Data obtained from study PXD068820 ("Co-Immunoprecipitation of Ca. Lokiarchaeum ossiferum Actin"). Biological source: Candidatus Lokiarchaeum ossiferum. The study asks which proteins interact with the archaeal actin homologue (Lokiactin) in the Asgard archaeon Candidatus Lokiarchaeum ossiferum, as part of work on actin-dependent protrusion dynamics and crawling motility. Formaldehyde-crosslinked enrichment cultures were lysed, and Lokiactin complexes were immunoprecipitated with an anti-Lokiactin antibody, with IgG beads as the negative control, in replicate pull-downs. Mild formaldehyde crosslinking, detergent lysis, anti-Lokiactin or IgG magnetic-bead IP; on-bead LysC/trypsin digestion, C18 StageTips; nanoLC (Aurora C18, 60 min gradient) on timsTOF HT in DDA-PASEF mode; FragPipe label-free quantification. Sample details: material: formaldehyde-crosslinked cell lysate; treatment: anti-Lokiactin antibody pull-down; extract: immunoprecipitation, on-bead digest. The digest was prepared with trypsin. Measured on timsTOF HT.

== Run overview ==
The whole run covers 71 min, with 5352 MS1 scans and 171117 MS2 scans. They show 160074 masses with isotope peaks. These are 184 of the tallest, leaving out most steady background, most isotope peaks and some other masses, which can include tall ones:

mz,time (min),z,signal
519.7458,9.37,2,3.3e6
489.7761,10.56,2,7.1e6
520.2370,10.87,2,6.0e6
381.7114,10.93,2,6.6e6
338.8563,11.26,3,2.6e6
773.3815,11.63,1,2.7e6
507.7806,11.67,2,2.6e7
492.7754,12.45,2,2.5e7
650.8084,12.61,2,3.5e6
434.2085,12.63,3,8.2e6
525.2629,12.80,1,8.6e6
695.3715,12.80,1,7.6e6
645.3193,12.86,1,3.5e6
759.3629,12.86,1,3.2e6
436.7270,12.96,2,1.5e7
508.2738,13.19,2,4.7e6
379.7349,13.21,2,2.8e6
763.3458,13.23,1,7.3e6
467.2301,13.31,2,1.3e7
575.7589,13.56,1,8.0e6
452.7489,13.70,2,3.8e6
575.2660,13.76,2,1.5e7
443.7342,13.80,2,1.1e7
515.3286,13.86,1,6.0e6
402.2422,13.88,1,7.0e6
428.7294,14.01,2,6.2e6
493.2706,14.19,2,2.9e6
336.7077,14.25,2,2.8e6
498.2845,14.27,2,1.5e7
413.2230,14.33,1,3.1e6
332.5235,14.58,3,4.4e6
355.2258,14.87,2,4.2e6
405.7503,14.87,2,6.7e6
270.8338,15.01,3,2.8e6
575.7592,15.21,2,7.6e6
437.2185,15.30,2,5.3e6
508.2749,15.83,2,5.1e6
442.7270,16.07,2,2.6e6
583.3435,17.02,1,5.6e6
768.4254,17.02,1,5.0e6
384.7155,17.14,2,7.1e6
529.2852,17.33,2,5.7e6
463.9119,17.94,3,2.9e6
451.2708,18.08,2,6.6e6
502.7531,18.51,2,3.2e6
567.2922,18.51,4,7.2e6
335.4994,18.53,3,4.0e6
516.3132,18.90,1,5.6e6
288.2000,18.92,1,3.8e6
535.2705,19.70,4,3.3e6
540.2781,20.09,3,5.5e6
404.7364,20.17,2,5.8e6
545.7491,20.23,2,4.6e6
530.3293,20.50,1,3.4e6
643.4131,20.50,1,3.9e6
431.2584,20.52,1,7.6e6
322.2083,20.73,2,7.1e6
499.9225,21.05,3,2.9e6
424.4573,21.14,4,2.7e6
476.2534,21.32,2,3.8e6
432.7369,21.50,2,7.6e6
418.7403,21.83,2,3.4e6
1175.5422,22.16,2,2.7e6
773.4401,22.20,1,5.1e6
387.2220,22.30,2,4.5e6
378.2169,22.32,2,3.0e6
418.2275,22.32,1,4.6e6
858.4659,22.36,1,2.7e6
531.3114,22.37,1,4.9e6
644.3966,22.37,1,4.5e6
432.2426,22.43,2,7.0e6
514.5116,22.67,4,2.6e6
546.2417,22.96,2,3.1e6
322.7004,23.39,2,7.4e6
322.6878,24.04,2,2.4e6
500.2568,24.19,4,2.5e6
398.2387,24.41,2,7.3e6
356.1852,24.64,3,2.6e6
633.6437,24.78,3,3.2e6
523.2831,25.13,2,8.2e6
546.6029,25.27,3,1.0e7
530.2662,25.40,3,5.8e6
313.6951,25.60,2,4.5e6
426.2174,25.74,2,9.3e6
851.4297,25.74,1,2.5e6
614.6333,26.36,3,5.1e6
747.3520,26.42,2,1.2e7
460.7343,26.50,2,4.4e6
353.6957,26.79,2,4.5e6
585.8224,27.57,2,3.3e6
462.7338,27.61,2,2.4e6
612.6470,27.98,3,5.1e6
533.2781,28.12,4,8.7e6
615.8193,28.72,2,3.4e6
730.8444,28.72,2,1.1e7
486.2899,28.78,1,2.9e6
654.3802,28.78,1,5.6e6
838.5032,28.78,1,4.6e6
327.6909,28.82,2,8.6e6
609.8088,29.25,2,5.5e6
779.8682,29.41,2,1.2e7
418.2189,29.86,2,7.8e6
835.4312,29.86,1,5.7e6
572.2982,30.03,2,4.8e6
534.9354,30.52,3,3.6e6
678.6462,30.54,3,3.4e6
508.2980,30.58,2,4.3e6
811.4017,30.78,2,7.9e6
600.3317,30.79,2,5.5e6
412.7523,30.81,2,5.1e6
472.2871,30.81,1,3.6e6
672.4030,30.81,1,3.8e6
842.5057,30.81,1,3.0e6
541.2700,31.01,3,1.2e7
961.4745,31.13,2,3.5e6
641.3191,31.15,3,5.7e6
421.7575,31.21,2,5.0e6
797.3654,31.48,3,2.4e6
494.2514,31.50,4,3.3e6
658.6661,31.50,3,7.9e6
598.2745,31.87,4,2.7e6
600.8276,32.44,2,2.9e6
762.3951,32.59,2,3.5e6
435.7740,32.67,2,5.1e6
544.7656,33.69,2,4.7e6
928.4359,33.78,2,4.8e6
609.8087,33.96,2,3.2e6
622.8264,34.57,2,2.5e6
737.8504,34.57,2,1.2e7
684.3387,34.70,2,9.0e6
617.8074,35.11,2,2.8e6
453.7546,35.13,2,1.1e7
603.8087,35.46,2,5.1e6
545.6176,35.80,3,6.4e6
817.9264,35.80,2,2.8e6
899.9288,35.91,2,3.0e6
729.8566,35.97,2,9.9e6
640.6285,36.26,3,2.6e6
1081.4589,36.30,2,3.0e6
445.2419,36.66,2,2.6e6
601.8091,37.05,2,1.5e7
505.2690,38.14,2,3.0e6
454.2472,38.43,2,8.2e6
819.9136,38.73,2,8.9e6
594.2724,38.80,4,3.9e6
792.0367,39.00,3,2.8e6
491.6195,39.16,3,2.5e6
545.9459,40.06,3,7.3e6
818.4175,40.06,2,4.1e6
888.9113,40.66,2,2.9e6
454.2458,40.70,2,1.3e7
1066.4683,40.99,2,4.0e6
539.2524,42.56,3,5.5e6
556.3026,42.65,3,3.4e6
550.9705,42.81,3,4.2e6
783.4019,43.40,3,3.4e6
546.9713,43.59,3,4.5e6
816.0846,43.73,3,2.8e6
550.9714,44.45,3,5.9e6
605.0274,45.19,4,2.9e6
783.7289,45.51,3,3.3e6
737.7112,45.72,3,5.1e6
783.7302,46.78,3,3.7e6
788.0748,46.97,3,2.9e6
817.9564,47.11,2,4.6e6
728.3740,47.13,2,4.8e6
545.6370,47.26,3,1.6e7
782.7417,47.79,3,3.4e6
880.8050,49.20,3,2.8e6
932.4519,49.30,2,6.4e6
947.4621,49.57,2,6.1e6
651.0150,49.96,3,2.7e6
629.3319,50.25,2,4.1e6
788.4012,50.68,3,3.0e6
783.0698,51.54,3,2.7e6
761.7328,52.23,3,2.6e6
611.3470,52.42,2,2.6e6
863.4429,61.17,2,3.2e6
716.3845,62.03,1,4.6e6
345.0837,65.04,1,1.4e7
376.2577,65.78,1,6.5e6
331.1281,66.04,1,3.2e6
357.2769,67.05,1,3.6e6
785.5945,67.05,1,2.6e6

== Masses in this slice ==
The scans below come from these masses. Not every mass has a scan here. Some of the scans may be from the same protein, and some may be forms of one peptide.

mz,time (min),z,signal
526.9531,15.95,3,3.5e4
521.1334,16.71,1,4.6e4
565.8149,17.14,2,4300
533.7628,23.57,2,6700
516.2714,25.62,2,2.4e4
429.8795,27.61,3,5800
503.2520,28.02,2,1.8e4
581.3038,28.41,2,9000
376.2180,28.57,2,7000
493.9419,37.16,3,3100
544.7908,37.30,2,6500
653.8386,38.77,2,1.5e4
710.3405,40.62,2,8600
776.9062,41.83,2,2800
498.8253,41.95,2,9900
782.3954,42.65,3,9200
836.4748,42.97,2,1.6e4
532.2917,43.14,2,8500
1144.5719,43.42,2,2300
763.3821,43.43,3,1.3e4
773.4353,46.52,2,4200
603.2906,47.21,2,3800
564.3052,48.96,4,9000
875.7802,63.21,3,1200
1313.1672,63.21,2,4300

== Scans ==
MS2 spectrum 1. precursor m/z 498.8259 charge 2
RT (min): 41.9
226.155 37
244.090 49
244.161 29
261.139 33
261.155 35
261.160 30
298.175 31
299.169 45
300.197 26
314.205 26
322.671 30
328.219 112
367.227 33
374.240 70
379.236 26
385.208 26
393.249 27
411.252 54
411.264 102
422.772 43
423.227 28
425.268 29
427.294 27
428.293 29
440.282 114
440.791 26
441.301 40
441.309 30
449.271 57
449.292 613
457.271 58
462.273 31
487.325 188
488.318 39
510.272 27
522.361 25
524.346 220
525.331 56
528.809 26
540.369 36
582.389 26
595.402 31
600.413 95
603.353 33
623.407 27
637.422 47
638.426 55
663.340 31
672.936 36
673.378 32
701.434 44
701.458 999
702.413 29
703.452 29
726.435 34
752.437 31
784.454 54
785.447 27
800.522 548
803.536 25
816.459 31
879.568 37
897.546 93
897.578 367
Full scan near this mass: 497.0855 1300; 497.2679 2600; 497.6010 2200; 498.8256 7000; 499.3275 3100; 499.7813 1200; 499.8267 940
Match: VPVTILINK - 99%
Labelled peaks: 244.161: y4(2+) | 261.155: y2 | 298.175: int. PVT | 314.205: int. VTI | 374.240: y3 | 379.236: b4-H2O | 411.264: int. PVTI | 427.294: int. VTIL | 440.282: y8-H2O(2+) | 441.309: int. TILI | 449.292: y8(2+) | 487.325: y4 | 524.346: int. PVTIL | 600.413: y5 | 623.407: b6 | 701.458: y6 | 800.522: y7 | 879.568: y8-H2O | 897.578: y8

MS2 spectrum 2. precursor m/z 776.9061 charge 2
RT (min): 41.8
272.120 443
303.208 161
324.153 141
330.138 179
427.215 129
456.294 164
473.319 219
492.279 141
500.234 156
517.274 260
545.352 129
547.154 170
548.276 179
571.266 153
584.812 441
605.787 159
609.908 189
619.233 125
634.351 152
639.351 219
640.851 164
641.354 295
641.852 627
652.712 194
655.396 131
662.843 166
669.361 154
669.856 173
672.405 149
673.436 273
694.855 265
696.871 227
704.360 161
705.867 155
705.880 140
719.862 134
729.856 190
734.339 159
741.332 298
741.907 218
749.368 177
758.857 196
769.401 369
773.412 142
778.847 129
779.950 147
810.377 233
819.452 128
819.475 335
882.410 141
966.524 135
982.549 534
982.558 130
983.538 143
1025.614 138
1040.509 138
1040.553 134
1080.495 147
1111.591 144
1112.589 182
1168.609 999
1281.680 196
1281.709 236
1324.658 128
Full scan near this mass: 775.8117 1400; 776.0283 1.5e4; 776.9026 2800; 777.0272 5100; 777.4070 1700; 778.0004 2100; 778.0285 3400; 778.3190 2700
Match: AAELGEYFQAGLRK - 99%
Labelled peaks: 272.120: b3 | 303.208: y2 | 456.294: y4-NH3 | 473.319: y4 | 571.266: b6 | 584.812: y10(2+) | 641.354: y11(2+) | 655.396: y6-NH3 | 672.405: y6 | 694.855: b13-H2O(2+) | 696.871: y12-H2O(2+) | 705.867: y12(2+) | 734.339: b7 | 819.475: y7 | 982.549: y8 | 1080.495: b10 | 1111.591: y9 | 1112.589: y9 isotope | 1168.609: y10 | 1281.709: y11

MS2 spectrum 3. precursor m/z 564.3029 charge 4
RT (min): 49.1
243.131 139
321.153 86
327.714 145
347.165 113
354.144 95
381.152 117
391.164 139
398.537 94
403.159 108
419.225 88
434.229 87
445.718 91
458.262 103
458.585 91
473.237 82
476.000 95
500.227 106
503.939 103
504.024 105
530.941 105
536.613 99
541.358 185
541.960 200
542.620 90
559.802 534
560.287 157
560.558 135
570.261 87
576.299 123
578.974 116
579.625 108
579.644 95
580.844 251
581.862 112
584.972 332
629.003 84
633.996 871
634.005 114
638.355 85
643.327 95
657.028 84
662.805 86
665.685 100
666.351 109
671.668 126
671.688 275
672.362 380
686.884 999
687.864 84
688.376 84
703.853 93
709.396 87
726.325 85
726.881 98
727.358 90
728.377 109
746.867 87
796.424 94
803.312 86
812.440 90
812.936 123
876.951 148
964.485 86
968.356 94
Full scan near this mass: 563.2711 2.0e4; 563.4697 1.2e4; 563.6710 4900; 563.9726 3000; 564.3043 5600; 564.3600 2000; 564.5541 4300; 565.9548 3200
Match: QLIFENHPDTEYLIPIRR - 99%
Labelled peaks: 381.152: int. ENH | 391.164: int. FEN | 458.262: y11(3+) | 503.939: y12(3+) | 541.358: y4 | 541.960: y13(3+) | 559.802: precursor-H2O(4+) | 580.844: y9(2+) | 584.972: y14(3+) | 633.996: y15(3+) | 638.355: y10(2+) | 662.805: b11(2+) | 671.688: y16(3+) | 686.884: y11(2+) | 709.396: y17(3+) | 812.440: y13(2+) | 812.936: y13(2+) isotope | 876.951: y14(2+)

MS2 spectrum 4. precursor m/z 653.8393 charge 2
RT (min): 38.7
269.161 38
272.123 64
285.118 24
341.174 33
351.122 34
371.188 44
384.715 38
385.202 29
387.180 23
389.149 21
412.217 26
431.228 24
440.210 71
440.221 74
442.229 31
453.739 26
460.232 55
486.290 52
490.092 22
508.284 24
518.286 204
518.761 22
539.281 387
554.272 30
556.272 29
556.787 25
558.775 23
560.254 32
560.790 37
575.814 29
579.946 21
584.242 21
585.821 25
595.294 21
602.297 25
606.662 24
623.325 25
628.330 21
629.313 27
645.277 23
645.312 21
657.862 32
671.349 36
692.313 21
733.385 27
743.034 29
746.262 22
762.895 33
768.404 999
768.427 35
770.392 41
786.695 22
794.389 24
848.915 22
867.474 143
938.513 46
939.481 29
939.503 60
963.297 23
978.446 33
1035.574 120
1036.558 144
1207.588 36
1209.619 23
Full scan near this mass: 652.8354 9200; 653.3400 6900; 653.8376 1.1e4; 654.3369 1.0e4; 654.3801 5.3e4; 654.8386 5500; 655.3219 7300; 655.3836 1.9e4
Match: VGDPAVPYAVYR - 99%
Labelled peaks: 272.123: b3 | 412.217: a5 | 431.228: int. AVPY | 440.210: b5 | 508.284: y4 | 518.286: y9(2+) | 539.281: b6 | 595.294: y11-H2O(2+) | 671.349: y5 | 768.404: y6 | 867.474: y7 | 938.513: y8 | 1035.574: y9 | 1207.588: y11

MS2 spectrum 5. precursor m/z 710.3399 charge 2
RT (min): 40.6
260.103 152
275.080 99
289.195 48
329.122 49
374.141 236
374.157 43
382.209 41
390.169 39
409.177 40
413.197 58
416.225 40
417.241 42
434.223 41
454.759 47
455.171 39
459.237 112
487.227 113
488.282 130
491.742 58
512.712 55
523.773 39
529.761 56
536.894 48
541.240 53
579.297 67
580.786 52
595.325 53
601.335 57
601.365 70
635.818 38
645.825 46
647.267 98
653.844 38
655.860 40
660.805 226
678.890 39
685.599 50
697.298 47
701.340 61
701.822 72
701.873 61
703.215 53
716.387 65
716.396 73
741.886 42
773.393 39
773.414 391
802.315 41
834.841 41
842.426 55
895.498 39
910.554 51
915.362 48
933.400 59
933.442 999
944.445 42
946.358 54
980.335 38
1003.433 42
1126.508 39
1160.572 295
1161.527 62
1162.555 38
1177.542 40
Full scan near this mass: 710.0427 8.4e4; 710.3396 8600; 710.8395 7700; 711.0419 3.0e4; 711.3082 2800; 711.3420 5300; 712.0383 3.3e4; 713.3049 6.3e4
Match: VC(+57.02)NIC(+57.02)GDIAEIR - 99%
Labelled peaks: 260.103: b2 | 275.080: int. C(+57.02)N | 417.241: y3 | 459.237: a4 | 487.227: b4 | 488.282: y4 | 523.773: y9(2+) | 580.786: y10(2+) | 601.365: y5 | 647.267: b5 | 660.805: y11(2+) | 701.340: precursor-H2O(2+) | 701.822: precursor-NH3(2+) | 716.396: y6 | 773.414: y7 | 915.362: b8-NH3 | 933.442: y8 | 1003.433: b9 | 1160.572: y10

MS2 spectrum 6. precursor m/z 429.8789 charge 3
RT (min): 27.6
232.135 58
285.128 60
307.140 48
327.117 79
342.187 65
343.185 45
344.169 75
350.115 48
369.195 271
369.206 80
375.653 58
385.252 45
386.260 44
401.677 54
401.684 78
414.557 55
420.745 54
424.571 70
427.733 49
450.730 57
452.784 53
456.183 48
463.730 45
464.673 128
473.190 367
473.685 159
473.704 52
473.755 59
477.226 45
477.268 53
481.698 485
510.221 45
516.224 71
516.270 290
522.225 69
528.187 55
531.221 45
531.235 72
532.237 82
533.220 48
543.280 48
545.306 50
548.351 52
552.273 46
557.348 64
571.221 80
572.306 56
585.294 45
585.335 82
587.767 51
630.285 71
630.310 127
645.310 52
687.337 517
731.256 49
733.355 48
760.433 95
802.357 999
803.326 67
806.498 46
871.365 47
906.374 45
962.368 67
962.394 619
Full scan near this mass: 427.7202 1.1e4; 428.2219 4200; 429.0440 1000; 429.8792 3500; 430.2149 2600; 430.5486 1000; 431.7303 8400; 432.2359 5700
Match: IIVC(+57.02)DGNFHGR - 99%
Labelled peaks: 307.140: y5-NH3(2+) | 344.169: y6(2+) | 369.195: y3 | 401.684: y7(2+) | 473.190: y8-NH3(2+) | 481.698: y8(2+) | 516.270: y4 | 522.225: y9-H2O(2+) | 531.235: y9(2+) | 587.767: y10(2+) | 630.310: y5 | 687.337: y6 | 802.357: y7 | 962.394: y8

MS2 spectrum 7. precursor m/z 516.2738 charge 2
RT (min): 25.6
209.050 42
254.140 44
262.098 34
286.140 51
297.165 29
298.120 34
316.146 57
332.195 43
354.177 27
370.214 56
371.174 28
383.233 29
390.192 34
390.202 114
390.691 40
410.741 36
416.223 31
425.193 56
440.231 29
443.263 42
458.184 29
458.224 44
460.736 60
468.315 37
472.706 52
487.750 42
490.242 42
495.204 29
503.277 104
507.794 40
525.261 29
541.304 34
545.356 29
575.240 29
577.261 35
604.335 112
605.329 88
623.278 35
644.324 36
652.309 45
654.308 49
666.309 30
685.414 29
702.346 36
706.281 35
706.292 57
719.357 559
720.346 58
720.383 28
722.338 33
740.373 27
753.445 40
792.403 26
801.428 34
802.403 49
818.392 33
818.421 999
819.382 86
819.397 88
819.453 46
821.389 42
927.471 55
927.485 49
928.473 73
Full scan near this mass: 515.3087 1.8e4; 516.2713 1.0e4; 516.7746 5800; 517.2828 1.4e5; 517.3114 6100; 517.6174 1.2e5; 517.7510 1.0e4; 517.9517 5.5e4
Match: NVVDTINEK - 99%
Labelled peaks: 390.202: y3 | 458.224: int. TINE | 503.277: y4 | 604.335: y5 | 719.357: y6 | 818.421: y7

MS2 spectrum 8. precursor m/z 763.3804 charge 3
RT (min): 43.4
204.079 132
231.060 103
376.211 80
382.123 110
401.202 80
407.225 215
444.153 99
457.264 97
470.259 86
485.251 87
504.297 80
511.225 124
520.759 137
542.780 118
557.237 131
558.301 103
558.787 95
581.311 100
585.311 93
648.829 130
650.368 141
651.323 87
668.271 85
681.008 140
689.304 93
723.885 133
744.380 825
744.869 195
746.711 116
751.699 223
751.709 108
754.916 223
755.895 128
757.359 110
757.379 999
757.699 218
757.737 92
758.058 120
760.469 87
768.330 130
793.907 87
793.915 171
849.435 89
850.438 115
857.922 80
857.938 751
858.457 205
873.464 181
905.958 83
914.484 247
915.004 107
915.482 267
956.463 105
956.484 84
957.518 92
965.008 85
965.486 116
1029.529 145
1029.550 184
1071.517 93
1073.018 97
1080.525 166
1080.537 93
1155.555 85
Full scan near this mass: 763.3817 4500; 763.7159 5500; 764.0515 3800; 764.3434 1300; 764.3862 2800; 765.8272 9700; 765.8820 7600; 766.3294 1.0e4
Match: QCQTLQVSVADAEQRGENALK - 99%
Labelled peaks: 204.079: a2 | 444.153: b4-NH3 | 485.251: int. AEQR | 557.237: b5-NH3 | 558.301: y10(2+) | 651.323: y12(2+) | 744.380: y14(2+) | 757.379: precursor-H2O(3+) | 757.699: precursor-NH3(3+) | 793.907: y15(2+) | 849.435: y16-NH3(2+) | 857.922: b16(2+) | 857.938: y16(2+) | 905.958: y17-NH3(2+) | 914.484: y17(2+) | 956.484: y18-NH3(2+) | 965.008: y18(2+) | 1071.517: b20(2+) | 1080.537: y20(2+) | 1155.555: b11-H2O

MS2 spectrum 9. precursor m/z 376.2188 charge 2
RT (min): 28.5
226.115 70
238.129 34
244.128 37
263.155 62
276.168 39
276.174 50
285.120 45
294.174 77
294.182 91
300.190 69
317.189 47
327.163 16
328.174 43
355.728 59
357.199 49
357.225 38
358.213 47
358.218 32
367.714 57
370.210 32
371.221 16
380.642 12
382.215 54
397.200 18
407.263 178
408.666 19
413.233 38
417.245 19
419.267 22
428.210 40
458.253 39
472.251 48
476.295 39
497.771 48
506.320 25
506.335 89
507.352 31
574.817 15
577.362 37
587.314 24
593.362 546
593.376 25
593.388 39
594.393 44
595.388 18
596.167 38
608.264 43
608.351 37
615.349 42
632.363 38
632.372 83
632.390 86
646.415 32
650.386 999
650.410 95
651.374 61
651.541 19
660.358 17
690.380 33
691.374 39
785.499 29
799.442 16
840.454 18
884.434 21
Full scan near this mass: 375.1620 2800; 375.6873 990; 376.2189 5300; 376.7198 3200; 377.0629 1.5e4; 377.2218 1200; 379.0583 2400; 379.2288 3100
Match: TGSVIFK - 99%
Labelled peaks: 226.115: int. GSV-H2O | 244.128: int. GSV | 276.168: y2-H2O | 294.182: y2 | 300.190: int. SVI | 317.189: y6-NH3(2+) | 327.163: b4-H2O | 367.714: precursor-NH3(2+) | 407.263: y3 | 458.253: b5 | 506.335: y4 | 587.314: b6-H2O | 593.362: y5 | 632.372: y6-H2O | 650.386: y6

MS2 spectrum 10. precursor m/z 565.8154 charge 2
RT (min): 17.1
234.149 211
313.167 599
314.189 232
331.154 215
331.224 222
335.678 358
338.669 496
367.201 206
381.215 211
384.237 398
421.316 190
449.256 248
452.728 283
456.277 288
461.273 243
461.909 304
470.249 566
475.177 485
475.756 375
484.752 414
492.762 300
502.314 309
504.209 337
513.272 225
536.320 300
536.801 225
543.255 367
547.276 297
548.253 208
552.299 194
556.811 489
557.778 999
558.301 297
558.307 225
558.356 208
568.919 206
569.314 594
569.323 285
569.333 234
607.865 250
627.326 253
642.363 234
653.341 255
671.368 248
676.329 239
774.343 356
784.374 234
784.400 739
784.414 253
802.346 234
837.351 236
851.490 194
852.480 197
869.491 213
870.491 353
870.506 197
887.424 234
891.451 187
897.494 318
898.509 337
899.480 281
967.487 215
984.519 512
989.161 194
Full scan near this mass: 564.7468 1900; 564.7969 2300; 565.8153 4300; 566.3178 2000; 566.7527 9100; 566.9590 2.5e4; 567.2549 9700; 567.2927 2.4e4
Match: RINANTNLSK - 98%
Labelled peaks: 234.149: y2 | 384.237: b3 | 449.256: b8(2+) | 461.273: y4 | 492.762: b9(2+) | 552.299: b5-NH3 | 556.811: precursor-H2O(2+) | 569.314: b5 | 653.341: b6-NH3 | 784.400: b7 | 869.491: a8 | 897.494: b8 | 967.487: b9-NH3 | 984.519: b9

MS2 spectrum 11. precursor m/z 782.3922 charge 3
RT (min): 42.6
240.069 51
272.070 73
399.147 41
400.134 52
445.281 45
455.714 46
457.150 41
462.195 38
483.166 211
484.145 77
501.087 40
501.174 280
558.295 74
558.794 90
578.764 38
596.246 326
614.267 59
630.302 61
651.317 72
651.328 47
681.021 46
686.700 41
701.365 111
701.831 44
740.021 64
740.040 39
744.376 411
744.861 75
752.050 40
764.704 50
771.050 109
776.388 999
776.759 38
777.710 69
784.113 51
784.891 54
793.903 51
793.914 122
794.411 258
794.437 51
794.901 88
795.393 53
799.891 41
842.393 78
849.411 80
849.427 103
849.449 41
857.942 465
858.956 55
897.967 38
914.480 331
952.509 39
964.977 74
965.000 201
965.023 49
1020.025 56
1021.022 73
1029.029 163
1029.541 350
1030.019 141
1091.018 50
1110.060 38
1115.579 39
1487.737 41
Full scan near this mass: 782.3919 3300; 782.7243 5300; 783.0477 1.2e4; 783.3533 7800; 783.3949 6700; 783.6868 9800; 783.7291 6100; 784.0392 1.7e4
Against scan 8, this peptide measures about 57.04 Da heavier. The peaks in common include scan 8's y10(2+), y12(2+), y14(2+), y15(2+), y16(2+), y17(2+) and y18(2+).
Match: QC(+57.02)QTLQVSVADAEQRGENALK - 90%
Labelled peaks: 272.070: b2-NH3 | 399.147: b3-H2O | 400.134: b3-NH3 | 445.281: y4 | 501.174: b4-NH3 | 558.295: y10(2+) | 558.794: y10(2+) isotope | 614.267: b5-NH3 | 651.328: y12(2+) | 744.376: y14(2+) | 776.388: precursor-H2O(3+) | 784.891: y15-H2O(2+) | 793.914: y15(2+) | 849.411: b15-NH3(2+) | 849.427: y16-NH3(2+) | 857.942: y16(2+) | 914.480: y17(2+) | 965.000: y18(2+) | 1020.025: y19-H2O(2+) | 1029.029: y19(2+) | 1091.018: b20-H2O(2+) | 1115.579: y10 | 1487.737: y14

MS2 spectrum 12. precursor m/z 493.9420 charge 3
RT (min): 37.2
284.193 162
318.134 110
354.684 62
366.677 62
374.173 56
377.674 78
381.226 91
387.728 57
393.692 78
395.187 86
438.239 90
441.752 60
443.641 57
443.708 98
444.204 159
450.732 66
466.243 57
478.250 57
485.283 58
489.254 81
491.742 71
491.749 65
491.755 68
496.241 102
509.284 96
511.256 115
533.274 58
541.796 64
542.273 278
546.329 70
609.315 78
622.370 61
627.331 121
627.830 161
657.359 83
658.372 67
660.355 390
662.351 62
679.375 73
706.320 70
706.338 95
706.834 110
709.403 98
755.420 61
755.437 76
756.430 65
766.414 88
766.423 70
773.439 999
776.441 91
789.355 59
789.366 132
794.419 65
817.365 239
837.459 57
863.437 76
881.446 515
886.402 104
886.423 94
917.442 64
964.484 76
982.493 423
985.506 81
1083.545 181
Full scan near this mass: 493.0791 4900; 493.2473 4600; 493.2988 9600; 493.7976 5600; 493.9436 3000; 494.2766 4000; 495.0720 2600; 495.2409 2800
Match: IIGITTN(+0.98)GSLAGPHK - 99%
Labelled peaks: 284.193: b3 | 381.226: y3 | 438.239: y4 | 491.749: y10(2+) | 509.284: y5 | 533.274: y11-H2O(2+) | 542.273: y11(2+) | 622.370: y6 | 627.331: y13(2+) | 627.830: y13(2+) isotope | 709.403: y7 | 766.423: y8 | 863.437: y9-H2O | 881.446: y9 | 964.484: y10-H2O | 982.493: y10 | 1083.545: y11

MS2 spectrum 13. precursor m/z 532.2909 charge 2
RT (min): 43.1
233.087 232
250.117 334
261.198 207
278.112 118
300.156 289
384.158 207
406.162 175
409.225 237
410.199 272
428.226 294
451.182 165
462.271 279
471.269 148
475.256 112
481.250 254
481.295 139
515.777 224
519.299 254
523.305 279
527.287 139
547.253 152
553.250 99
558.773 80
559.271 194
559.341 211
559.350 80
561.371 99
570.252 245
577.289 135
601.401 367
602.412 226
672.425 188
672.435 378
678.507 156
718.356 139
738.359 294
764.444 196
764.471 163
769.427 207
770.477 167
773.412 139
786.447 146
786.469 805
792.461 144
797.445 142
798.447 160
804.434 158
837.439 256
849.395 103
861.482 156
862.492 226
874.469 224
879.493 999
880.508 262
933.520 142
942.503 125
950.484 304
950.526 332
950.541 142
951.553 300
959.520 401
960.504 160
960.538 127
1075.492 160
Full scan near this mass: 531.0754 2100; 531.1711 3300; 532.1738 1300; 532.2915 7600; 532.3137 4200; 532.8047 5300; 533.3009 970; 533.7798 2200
Match: unidentified

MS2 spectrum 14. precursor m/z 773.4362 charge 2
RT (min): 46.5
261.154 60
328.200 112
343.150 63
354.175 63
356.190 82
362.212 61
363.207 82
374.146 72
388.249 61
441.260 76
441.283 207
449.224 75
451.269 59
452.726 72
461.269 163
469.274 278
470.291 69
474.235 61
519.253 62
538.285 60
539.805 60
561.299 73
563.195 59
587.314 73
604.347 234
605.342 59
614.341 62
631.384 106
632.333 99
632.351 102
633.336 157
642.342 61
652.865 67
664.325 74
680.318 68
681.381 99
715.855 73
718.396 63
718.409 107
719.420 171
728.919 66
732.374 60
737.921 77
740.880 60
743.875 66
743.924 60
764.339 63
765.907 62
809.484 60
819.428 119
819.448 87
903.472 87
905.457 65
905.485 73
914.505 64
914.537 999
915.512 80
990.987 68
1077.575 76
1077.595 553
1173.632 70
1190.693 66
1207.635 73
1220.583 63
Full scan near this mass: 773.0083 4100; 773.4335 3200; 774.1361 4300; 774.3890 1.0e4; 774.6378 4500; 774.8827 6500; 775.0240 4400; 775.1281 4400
Match: ALGGGIYPVSGIVTNK - 99%
Labelled peaks: 261.154: y2 | 328.200: a5 | 356.190: b5 | 441.283: a6 | 451.269: b6-H2O | 461.269: y4 | 469.274: b6 | 604.347: a7 | 614.341: b7-H2O | 631.384: y6 | 632.333: b7 | 652.865: y13(2+) | 681.381: y14(2+) | 718.409: y7 | 728.919: y15-H2O(2+) | 737.921: y15(2+) | 914.537: y9 | 1077.595: y10 | 1173.632: y11-NH3 | 1190.693: y11

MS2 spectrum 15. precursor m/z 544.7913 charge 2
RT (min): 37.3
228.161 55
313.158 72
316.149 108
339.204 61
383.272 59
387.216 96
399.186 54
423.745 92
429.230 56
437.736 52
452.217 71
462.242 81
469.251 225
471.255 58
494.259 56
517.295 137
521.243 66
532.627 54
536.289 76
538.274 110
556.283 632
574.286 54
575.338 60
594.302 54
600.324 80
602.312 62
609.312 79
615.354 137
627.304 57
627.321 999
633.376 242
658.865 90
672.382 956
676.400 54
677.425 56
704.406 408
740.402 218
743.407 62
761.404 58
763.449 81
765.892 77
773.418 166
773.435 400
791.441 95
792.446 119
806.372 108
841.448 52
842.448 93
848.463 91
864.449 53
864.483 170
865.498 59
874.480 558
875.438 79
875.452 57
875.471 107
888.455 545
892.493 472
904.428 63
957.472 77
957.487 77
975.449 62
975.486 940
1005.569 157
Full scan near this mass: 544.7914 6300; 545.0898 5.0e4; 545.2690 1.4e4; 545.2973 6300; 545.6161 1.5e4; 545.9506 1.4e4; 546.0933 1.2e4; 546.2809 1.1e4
Match: ISDTPIWTR - 99%
Labelled peaks: 316.149: b3 | 387.216: y6(2+) | 399.186: b4-H2O | 462.242: y3 | 575.338: y4 | 672.382: y5 | 773.435: y6 | 888.455: y7 | 957.472: y8-H2O | 975.486: y8

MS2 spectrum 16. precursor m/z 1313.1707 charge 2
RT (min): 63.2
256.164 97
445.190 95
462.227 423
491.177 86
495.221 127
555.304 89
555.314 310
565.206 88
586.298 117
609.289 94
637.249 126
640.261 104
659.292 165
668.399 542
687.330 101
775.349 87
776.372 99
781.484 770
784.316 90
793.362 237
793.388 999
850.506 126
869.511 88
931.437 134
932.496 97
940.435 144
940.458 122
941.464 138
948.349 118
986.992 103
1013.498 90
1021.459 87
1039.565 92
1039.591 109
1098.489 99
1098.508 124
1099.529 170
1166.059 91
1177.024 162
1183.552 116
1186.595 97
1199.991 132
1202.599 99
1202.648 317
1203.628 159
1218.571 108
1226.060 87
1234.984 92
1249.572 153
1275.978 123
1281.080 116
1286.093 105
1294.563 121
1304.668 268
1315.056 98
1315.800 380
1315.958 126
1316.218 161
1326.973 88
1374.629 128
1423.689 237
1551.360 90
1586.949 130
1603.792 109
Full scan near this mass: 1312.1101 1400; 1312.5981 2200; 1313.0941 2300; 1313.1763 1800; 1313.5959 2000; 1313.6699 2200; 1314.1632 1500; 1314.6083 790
Match: ILADAAILSGNYPEVSAFPSFGTER - 90%
Labelled peaks: 256.164: int. AAI | 462.227: y4 | 555.314: b6 | 609.289: y5 | 668.399: b7 | 776.372: y7-NH3 | 781.484: b8 | 793.388: y7 | 850.506: b9-H2O | 940.458: y8 | 941.464: y8 isotope | 1039.591: b11 | 1098.508: y10 | 1202.648: b12 | 1304.668: precursor-NH3(2+) | 1423.689: y13

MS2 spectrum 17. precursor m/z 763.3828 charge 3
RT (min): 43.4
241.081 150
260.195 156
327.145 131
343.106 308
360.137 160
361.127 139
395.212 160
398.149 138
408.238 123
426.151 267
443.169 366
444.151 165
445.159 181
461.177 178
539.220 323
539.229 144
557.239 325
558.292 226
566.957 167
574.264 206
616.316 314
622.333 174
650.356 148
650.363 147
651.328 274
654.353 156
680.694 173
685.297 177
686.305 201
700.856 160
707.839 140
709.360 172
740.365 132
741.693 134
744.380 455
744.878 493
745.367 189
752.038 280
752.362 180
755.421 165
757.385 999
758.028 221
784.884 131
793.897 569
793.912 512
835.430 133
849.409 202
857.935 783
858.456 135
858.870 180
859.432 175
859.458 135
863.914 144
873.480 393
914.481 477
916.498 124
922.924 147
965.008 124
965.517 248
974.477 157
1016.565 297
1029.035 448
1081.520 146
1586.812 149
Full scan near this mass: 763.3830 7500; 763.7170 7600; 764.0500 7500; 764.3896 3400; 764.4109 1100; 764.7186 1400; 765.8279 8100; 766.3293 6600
The same precursor as scan 8 and at about the same time. The peaks in common include that scan's y10(2+), y12(2+), y14(2+), y15(2+), y16(2+), y17(2+) and y18(2+).
Match: QCQTLQVSVADAEQRGENALK - 99%
Labelled peaks: 260.195: y2 | 343.106: b3-NH3 | 360.137: b3 | 443.169: b4-H2O | 444.151: b4-NH3 | 461.177: b4 | 557.239: b5-NH3 | 558.292: y10(2+) | 574.264: b5 | 651.328: y12(2+) | 685.297: b6-NH3 | 700.856: y13(2+) | 744.380: y14(2+) | 744.878: y14(2+) isotope | 757.385: precursor-H2O(3+) | 793.912: y15(2+) | 849.409: b16-NH3(2+) | 857.935: y16(2+) | 914.481: y17(2+) | 965.008: y18(2+) | 965.517: y18(2+) isotope | 1029.035: y19(2+) | 1586.812: y15

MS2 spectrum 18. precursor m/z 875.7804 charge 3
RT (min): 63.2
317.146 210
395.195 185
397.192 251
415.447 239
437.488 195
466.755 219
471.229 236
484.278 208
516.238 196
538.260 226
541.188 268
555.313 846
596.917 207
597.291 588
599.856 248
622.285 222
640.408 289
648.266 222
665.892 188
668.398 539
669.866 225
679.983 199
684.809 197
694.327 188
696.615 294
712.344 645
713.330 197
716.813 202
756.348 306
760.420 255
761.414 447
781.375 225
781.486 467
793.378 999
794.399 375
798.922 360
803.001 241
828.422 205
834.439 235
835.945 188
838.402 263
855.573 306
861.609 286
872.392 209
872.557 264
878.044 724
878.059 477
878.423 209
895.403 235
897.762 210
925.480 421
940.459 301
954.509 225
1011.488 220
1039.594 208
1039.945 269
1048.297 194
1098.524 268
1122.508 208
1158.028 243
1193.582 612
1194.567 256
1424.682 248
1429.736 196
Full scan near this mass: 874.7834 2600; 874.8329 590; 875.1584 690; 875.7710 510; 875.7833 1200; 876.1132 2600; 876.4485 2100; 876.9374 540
The same neutral mass as scan 16, at another charge and at about the same time. The peaks in common include that scan's b6, b7, b8, b11, y7, y8 and y10.
Match: ILADAAILSGNYPEVSAFPSFGTER - 90%
Labelled peaks: 397.192: y7(2+) | 484.278: b5 | 555.313: b6 | 668.398: b7 | 712.344: y13(2+) | 781.486: b8 | 793.378: y7 | 940.459: y8 | 1011.488: y9 | 1039.594: b11 | 1098.524: y10

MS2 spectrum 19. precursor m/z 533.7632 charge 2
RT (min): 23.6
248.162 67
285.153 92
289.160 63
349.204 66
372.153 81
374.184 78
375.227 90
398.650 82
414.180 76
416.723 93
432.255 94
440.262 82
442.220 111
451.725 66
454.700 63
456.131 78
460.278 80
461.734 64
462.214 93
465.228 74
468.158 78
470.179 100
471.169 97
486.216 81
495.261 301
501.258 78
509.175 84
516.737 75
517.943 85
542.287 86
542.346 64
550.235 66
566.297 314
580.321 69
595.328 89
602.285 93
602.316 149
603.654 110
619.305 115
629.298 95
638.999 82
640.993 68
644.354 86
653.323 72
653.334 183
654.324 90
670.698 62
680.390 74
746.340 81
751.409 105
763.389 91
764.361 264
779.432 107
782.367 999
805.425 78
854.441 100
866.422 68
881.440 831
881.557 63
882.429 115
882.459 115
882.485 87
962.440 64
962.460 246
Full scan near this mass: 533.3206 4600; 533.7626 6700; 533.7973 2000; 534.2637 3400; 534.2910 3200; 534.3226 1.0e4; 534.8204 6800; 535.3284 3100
Match: NAVESAGFGSK - 99%
Labelled peaks: 285.153: b3 | 495.261: y5 | 566.297: y6 | 629.298: b7 | 653.323: y7 | 764.361: y8-H2O | 782.367: y8 | 881.440: y9

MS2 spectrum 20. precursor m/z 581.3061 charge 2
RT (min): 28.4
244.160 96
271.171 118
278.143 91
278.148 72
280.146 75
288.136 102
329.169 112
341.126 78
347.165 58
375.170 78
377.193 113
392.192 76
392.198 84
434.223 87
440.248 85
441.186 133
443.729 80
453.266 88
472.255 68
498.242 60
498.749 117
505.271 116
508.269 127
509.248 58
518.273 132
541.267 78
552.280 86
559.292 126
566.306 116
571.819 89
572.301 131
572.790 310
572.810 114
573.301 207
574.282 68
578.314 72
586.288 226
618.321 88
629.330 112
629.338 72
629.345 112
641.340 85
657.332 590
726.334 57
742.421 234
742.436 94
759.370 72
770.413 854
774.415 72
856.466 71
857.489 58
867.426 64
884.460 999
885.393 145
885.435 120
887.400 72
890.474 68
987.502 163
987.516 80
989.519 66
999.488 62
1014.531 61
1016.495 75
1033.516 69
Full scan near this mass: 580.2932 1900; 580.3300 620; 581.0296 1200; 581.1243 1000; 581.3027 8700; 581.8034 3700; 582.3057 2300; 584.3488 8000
Match: RDSLNALNMK - 99%
Labelled peaks: 278.148: y2 | 280.146: y5-NH3(2+) | 329.169: b6(2+) | 375.170: y3-NH3 | 377.193: b7-NH3(2+) | 392.198: y3 | 434.223: b8-NH3(2+) | 472.255: b4 | 505.271: y4 | 559.292: y5-NH3 | 572.301: precursor-H2O(2+) | 572.790: precursor-NH3(2+) | 586.288: b5 | 629.338: a6 | 657.332: b6 | 742.421: a7 | 770.413: b7 | 856.466: a8 | 867.426: b8-NH3 | 884.460: b8 | 890.474: y8 | 987.502: y9-H2O

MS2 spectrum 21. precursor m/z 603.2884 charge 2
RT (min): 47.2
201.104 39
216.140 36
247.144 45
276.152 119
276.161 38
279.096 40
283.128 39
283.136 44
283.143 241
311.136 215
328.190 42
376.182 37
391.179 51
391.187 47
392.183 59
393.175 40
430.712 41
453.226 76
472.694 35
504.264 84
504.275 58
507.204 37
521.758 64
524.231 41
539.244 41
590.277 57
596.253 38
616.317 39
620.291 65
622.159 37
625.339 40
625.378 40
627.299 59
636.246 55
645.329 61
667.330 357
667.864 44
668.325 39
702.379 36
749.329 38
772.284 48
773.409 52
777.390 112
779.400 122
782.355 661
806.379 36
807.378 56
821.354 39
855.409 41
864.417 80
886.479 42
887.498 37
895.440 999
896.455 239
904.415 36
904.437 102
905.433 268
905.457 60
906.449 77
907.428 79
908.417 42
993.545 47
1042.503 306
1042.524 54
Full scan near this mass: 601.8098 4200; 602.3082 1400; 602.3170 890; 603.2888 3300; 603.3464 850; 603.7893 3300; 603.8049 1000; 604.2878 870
Match: YFIDYLDEK - 99%
Labelled peaks: 276.152: y2 | 279.096: int. DY | 283.143: a2 | 311.136: b2 | 376.182: int. FID | 391.179: y3 | 392.183: int. IDY | 504.264: y4 | 507.204: int. DYLD | 521.758: y8(2+) | 539.244: b4 | 667.330: y5 | 782.355: y6 | 895.440: y7 | 1042.503: y8

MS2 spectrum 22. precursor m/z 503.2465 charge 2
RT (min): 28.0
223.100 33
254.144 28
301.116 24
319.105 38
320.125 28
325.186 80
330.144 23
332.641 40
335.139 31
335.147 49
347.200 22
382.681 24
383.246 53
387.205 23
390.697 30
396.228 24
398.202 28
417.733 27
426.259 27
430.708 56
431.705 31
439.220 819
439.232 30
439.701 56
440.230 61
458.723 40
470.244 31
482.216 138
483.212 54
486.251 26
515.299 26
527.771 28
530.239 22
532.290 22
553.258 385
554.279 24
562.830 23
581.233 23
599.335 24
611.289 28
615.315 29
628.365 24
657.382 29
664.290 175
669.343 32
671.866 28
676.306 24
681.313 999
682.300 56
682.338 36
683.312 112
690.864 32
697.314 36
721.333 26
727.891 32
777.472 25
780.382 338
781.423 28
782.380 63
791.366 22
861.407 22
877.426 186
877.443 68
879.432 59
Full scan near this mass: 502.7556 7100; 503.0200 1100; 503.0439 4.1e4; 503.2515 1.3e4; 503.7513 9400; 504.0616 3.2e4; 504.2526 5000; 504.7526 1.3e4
Match: GAPVQAFC(+57.02)R - 99%
Labelled peaks: 325.186: b4 | 332.641: y5-NH3(2+) | 335.147: y2 | 390.697: y6(2+) | 430.708: y7-NH3(2+) | 439.220: y7(2+) | 482.216: y3 | 553.258: y4 | 664.290: y5-NH3 | 681.313: y5 | 780.382: y6 | 877.443: y7

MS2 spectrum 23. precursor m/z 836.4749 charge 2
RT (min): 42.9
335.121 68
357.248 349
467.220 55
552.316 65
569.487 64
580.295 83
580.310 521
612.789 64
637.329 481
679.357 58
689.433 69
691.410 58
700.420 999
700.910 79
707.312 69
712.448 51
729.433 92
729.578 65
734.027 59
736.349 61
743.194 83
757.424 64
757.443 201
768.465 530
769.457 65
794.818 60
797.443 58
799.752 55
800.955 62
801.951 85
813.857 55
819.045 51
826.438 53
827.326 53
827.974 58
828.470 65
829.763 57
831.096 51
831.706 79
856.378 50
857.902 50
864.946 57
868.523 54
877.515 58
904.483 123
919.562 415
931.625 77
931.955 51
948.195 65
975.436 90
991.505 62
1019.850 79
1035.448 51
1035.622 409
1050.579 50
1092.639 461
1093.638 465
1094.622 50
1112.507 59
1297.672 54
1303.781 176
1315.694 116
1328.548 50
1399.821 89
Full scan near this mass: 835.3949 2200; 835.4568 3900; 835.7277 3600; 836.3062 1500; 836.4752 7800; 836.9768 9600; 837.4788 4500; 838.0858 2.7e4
Match: ASGGPPIGPAVGPTGVPIK - 90%
Labelled peaks: 357.248: y3 | 467.220: b6 | 552.316: a7 | 580.310: b7 | 637.329: b8 | 691.410: y15-H2O(2+) | 700.420: y15(2+) | 757.443: y17(2+) | 768.465: y8 | 800.955: y18(2+) | 827.974: precursor-NH3(2+) | 828.470: precursor-NH3(2+) isotope | 904.483: b11 | 1035.622: y11 | 1092.639: y12 | 1093.638: y12 isotope | 1297.672: b16-H2O | 1315.694: b16 | 1399.821: y15

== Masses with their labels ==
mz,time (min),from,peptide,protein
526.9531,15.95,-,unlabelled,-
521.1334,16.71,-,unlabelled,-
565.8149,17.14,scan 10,RINANTNLSK,Uncharacterized protein (A0ABY6HQF5)
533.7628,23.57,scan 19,NAVESAGFGSK,Uncharacterized protein (A0ABY6HQF5)
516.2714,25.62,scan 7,NVVDTINEK,rpl11
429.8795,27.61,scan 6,IIVC(+57.02)DGNFHGR,ornithine aminotransferase (A0ABY6HXY3)
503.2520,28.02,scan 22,GAPVQAFC(+57.02)R,pyruvate synthase (A0ABY6HTW7)
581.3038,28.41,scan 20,RDSLNALNMK,rpl11
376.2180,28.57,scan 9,TGSVIFK,Tetrahedral aminopeptidase (A0ABY6HRL5)
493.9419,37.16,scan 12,IIGITTN(+0.98)GSLAGPHK,Tetrahedral aminopeptidase (A0ABY6HRL5)
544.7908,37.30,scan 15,ISDTPIWTR,pyruvate synthase (A0ABY6HTW7)
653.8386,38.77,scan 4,VGDPAVPYAVYR,Tetrahedral aminopeptidase (A0ABY6HRL5)
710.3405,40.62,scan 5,VC(+57.02)NIC(+57.02)GDIAEIR,PhoU domain-containing protein (A0ABY6HU34)
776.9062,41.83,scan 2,AAELGEYFQAGLRK,ornithine aminotransferase (A0ABY6HXY3)
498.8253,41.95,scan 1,VPVTILINK,rpl11
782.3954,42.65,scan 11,QC(+57.02)QTLQVSVADAEQRGENALK,-
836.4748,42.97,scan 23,ASGGPPIGPAVGPTGVPIK,rpl11
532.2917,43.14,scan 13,unlabelled,-
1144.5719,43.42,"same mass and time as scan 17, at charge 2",QCQTLQVSVADAEQRGENALK,-
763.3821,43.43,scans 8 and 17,QCQTLQVSVADAEQRGENALK,-
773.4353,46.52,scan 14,ALGGGIYPVSGIVTNK,ornithine aminotransferase (A0ABY6HXY3)
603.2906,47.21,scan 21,YFIDYLDEK,Metal-dependent carboxypeptidase (A0ABY6HTE0)
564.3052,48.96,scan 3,QLIFENHPDTEYLIPIRR,PhoU domain-containing protein (A0ABY6HU34)
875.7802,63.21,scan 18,ILADAAILSGNYPEVSAFPSFGTER,pyruvate synthase (A0ABY6HTW7)
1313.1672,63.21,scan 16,ILADAAILSGNYPEVSAFPSFGTER,pyruvate synthase (A0ABY6HTW7)

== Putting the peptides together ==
- Scans 1, 7, 20 and 23: 4 peptides of Large ribosomal subunit protein uL11 (rpl11, A0ABY6HYH7). These scans cover residues 16-43, 52-60 and 112-121 of its 164 residues.
- Scans 2, 6 and 14: 3 peptides of ornithine aminotransferase (NEF87_004673, A0ABY6HXY3). These scans cover residues 143-153, 272-287 and 330-343 of its 419 residues.
- Scans 3 and 5: 2 peptides of PhoU domain-containing protein (NEF87_002339, A0ABY6HU34). These scans cover residues 304-333 of its 356 residues.
- Scans 4, 9 and 12: 3 peptides of Tetrahedral aminopeptidase (NEF87_002436, A0ABY6HRL5). These scans cover residues 47-53, 112-126 and 154-165 of its 377 residues.
- Scans 10 and 19: 2 peptides of Uncharacterized protein (NEF87_001858, A0ABY6HQF5). These scans cover residues 15-24 and 150-160 of its 208 residues.
- Scans 15, 16, 18 and 22: 3 peptides of pyruvate synthase (NEF87_002291, A0ABY6HTW7). These scans cover residues 20-44 and 46-63 of its 195 residues.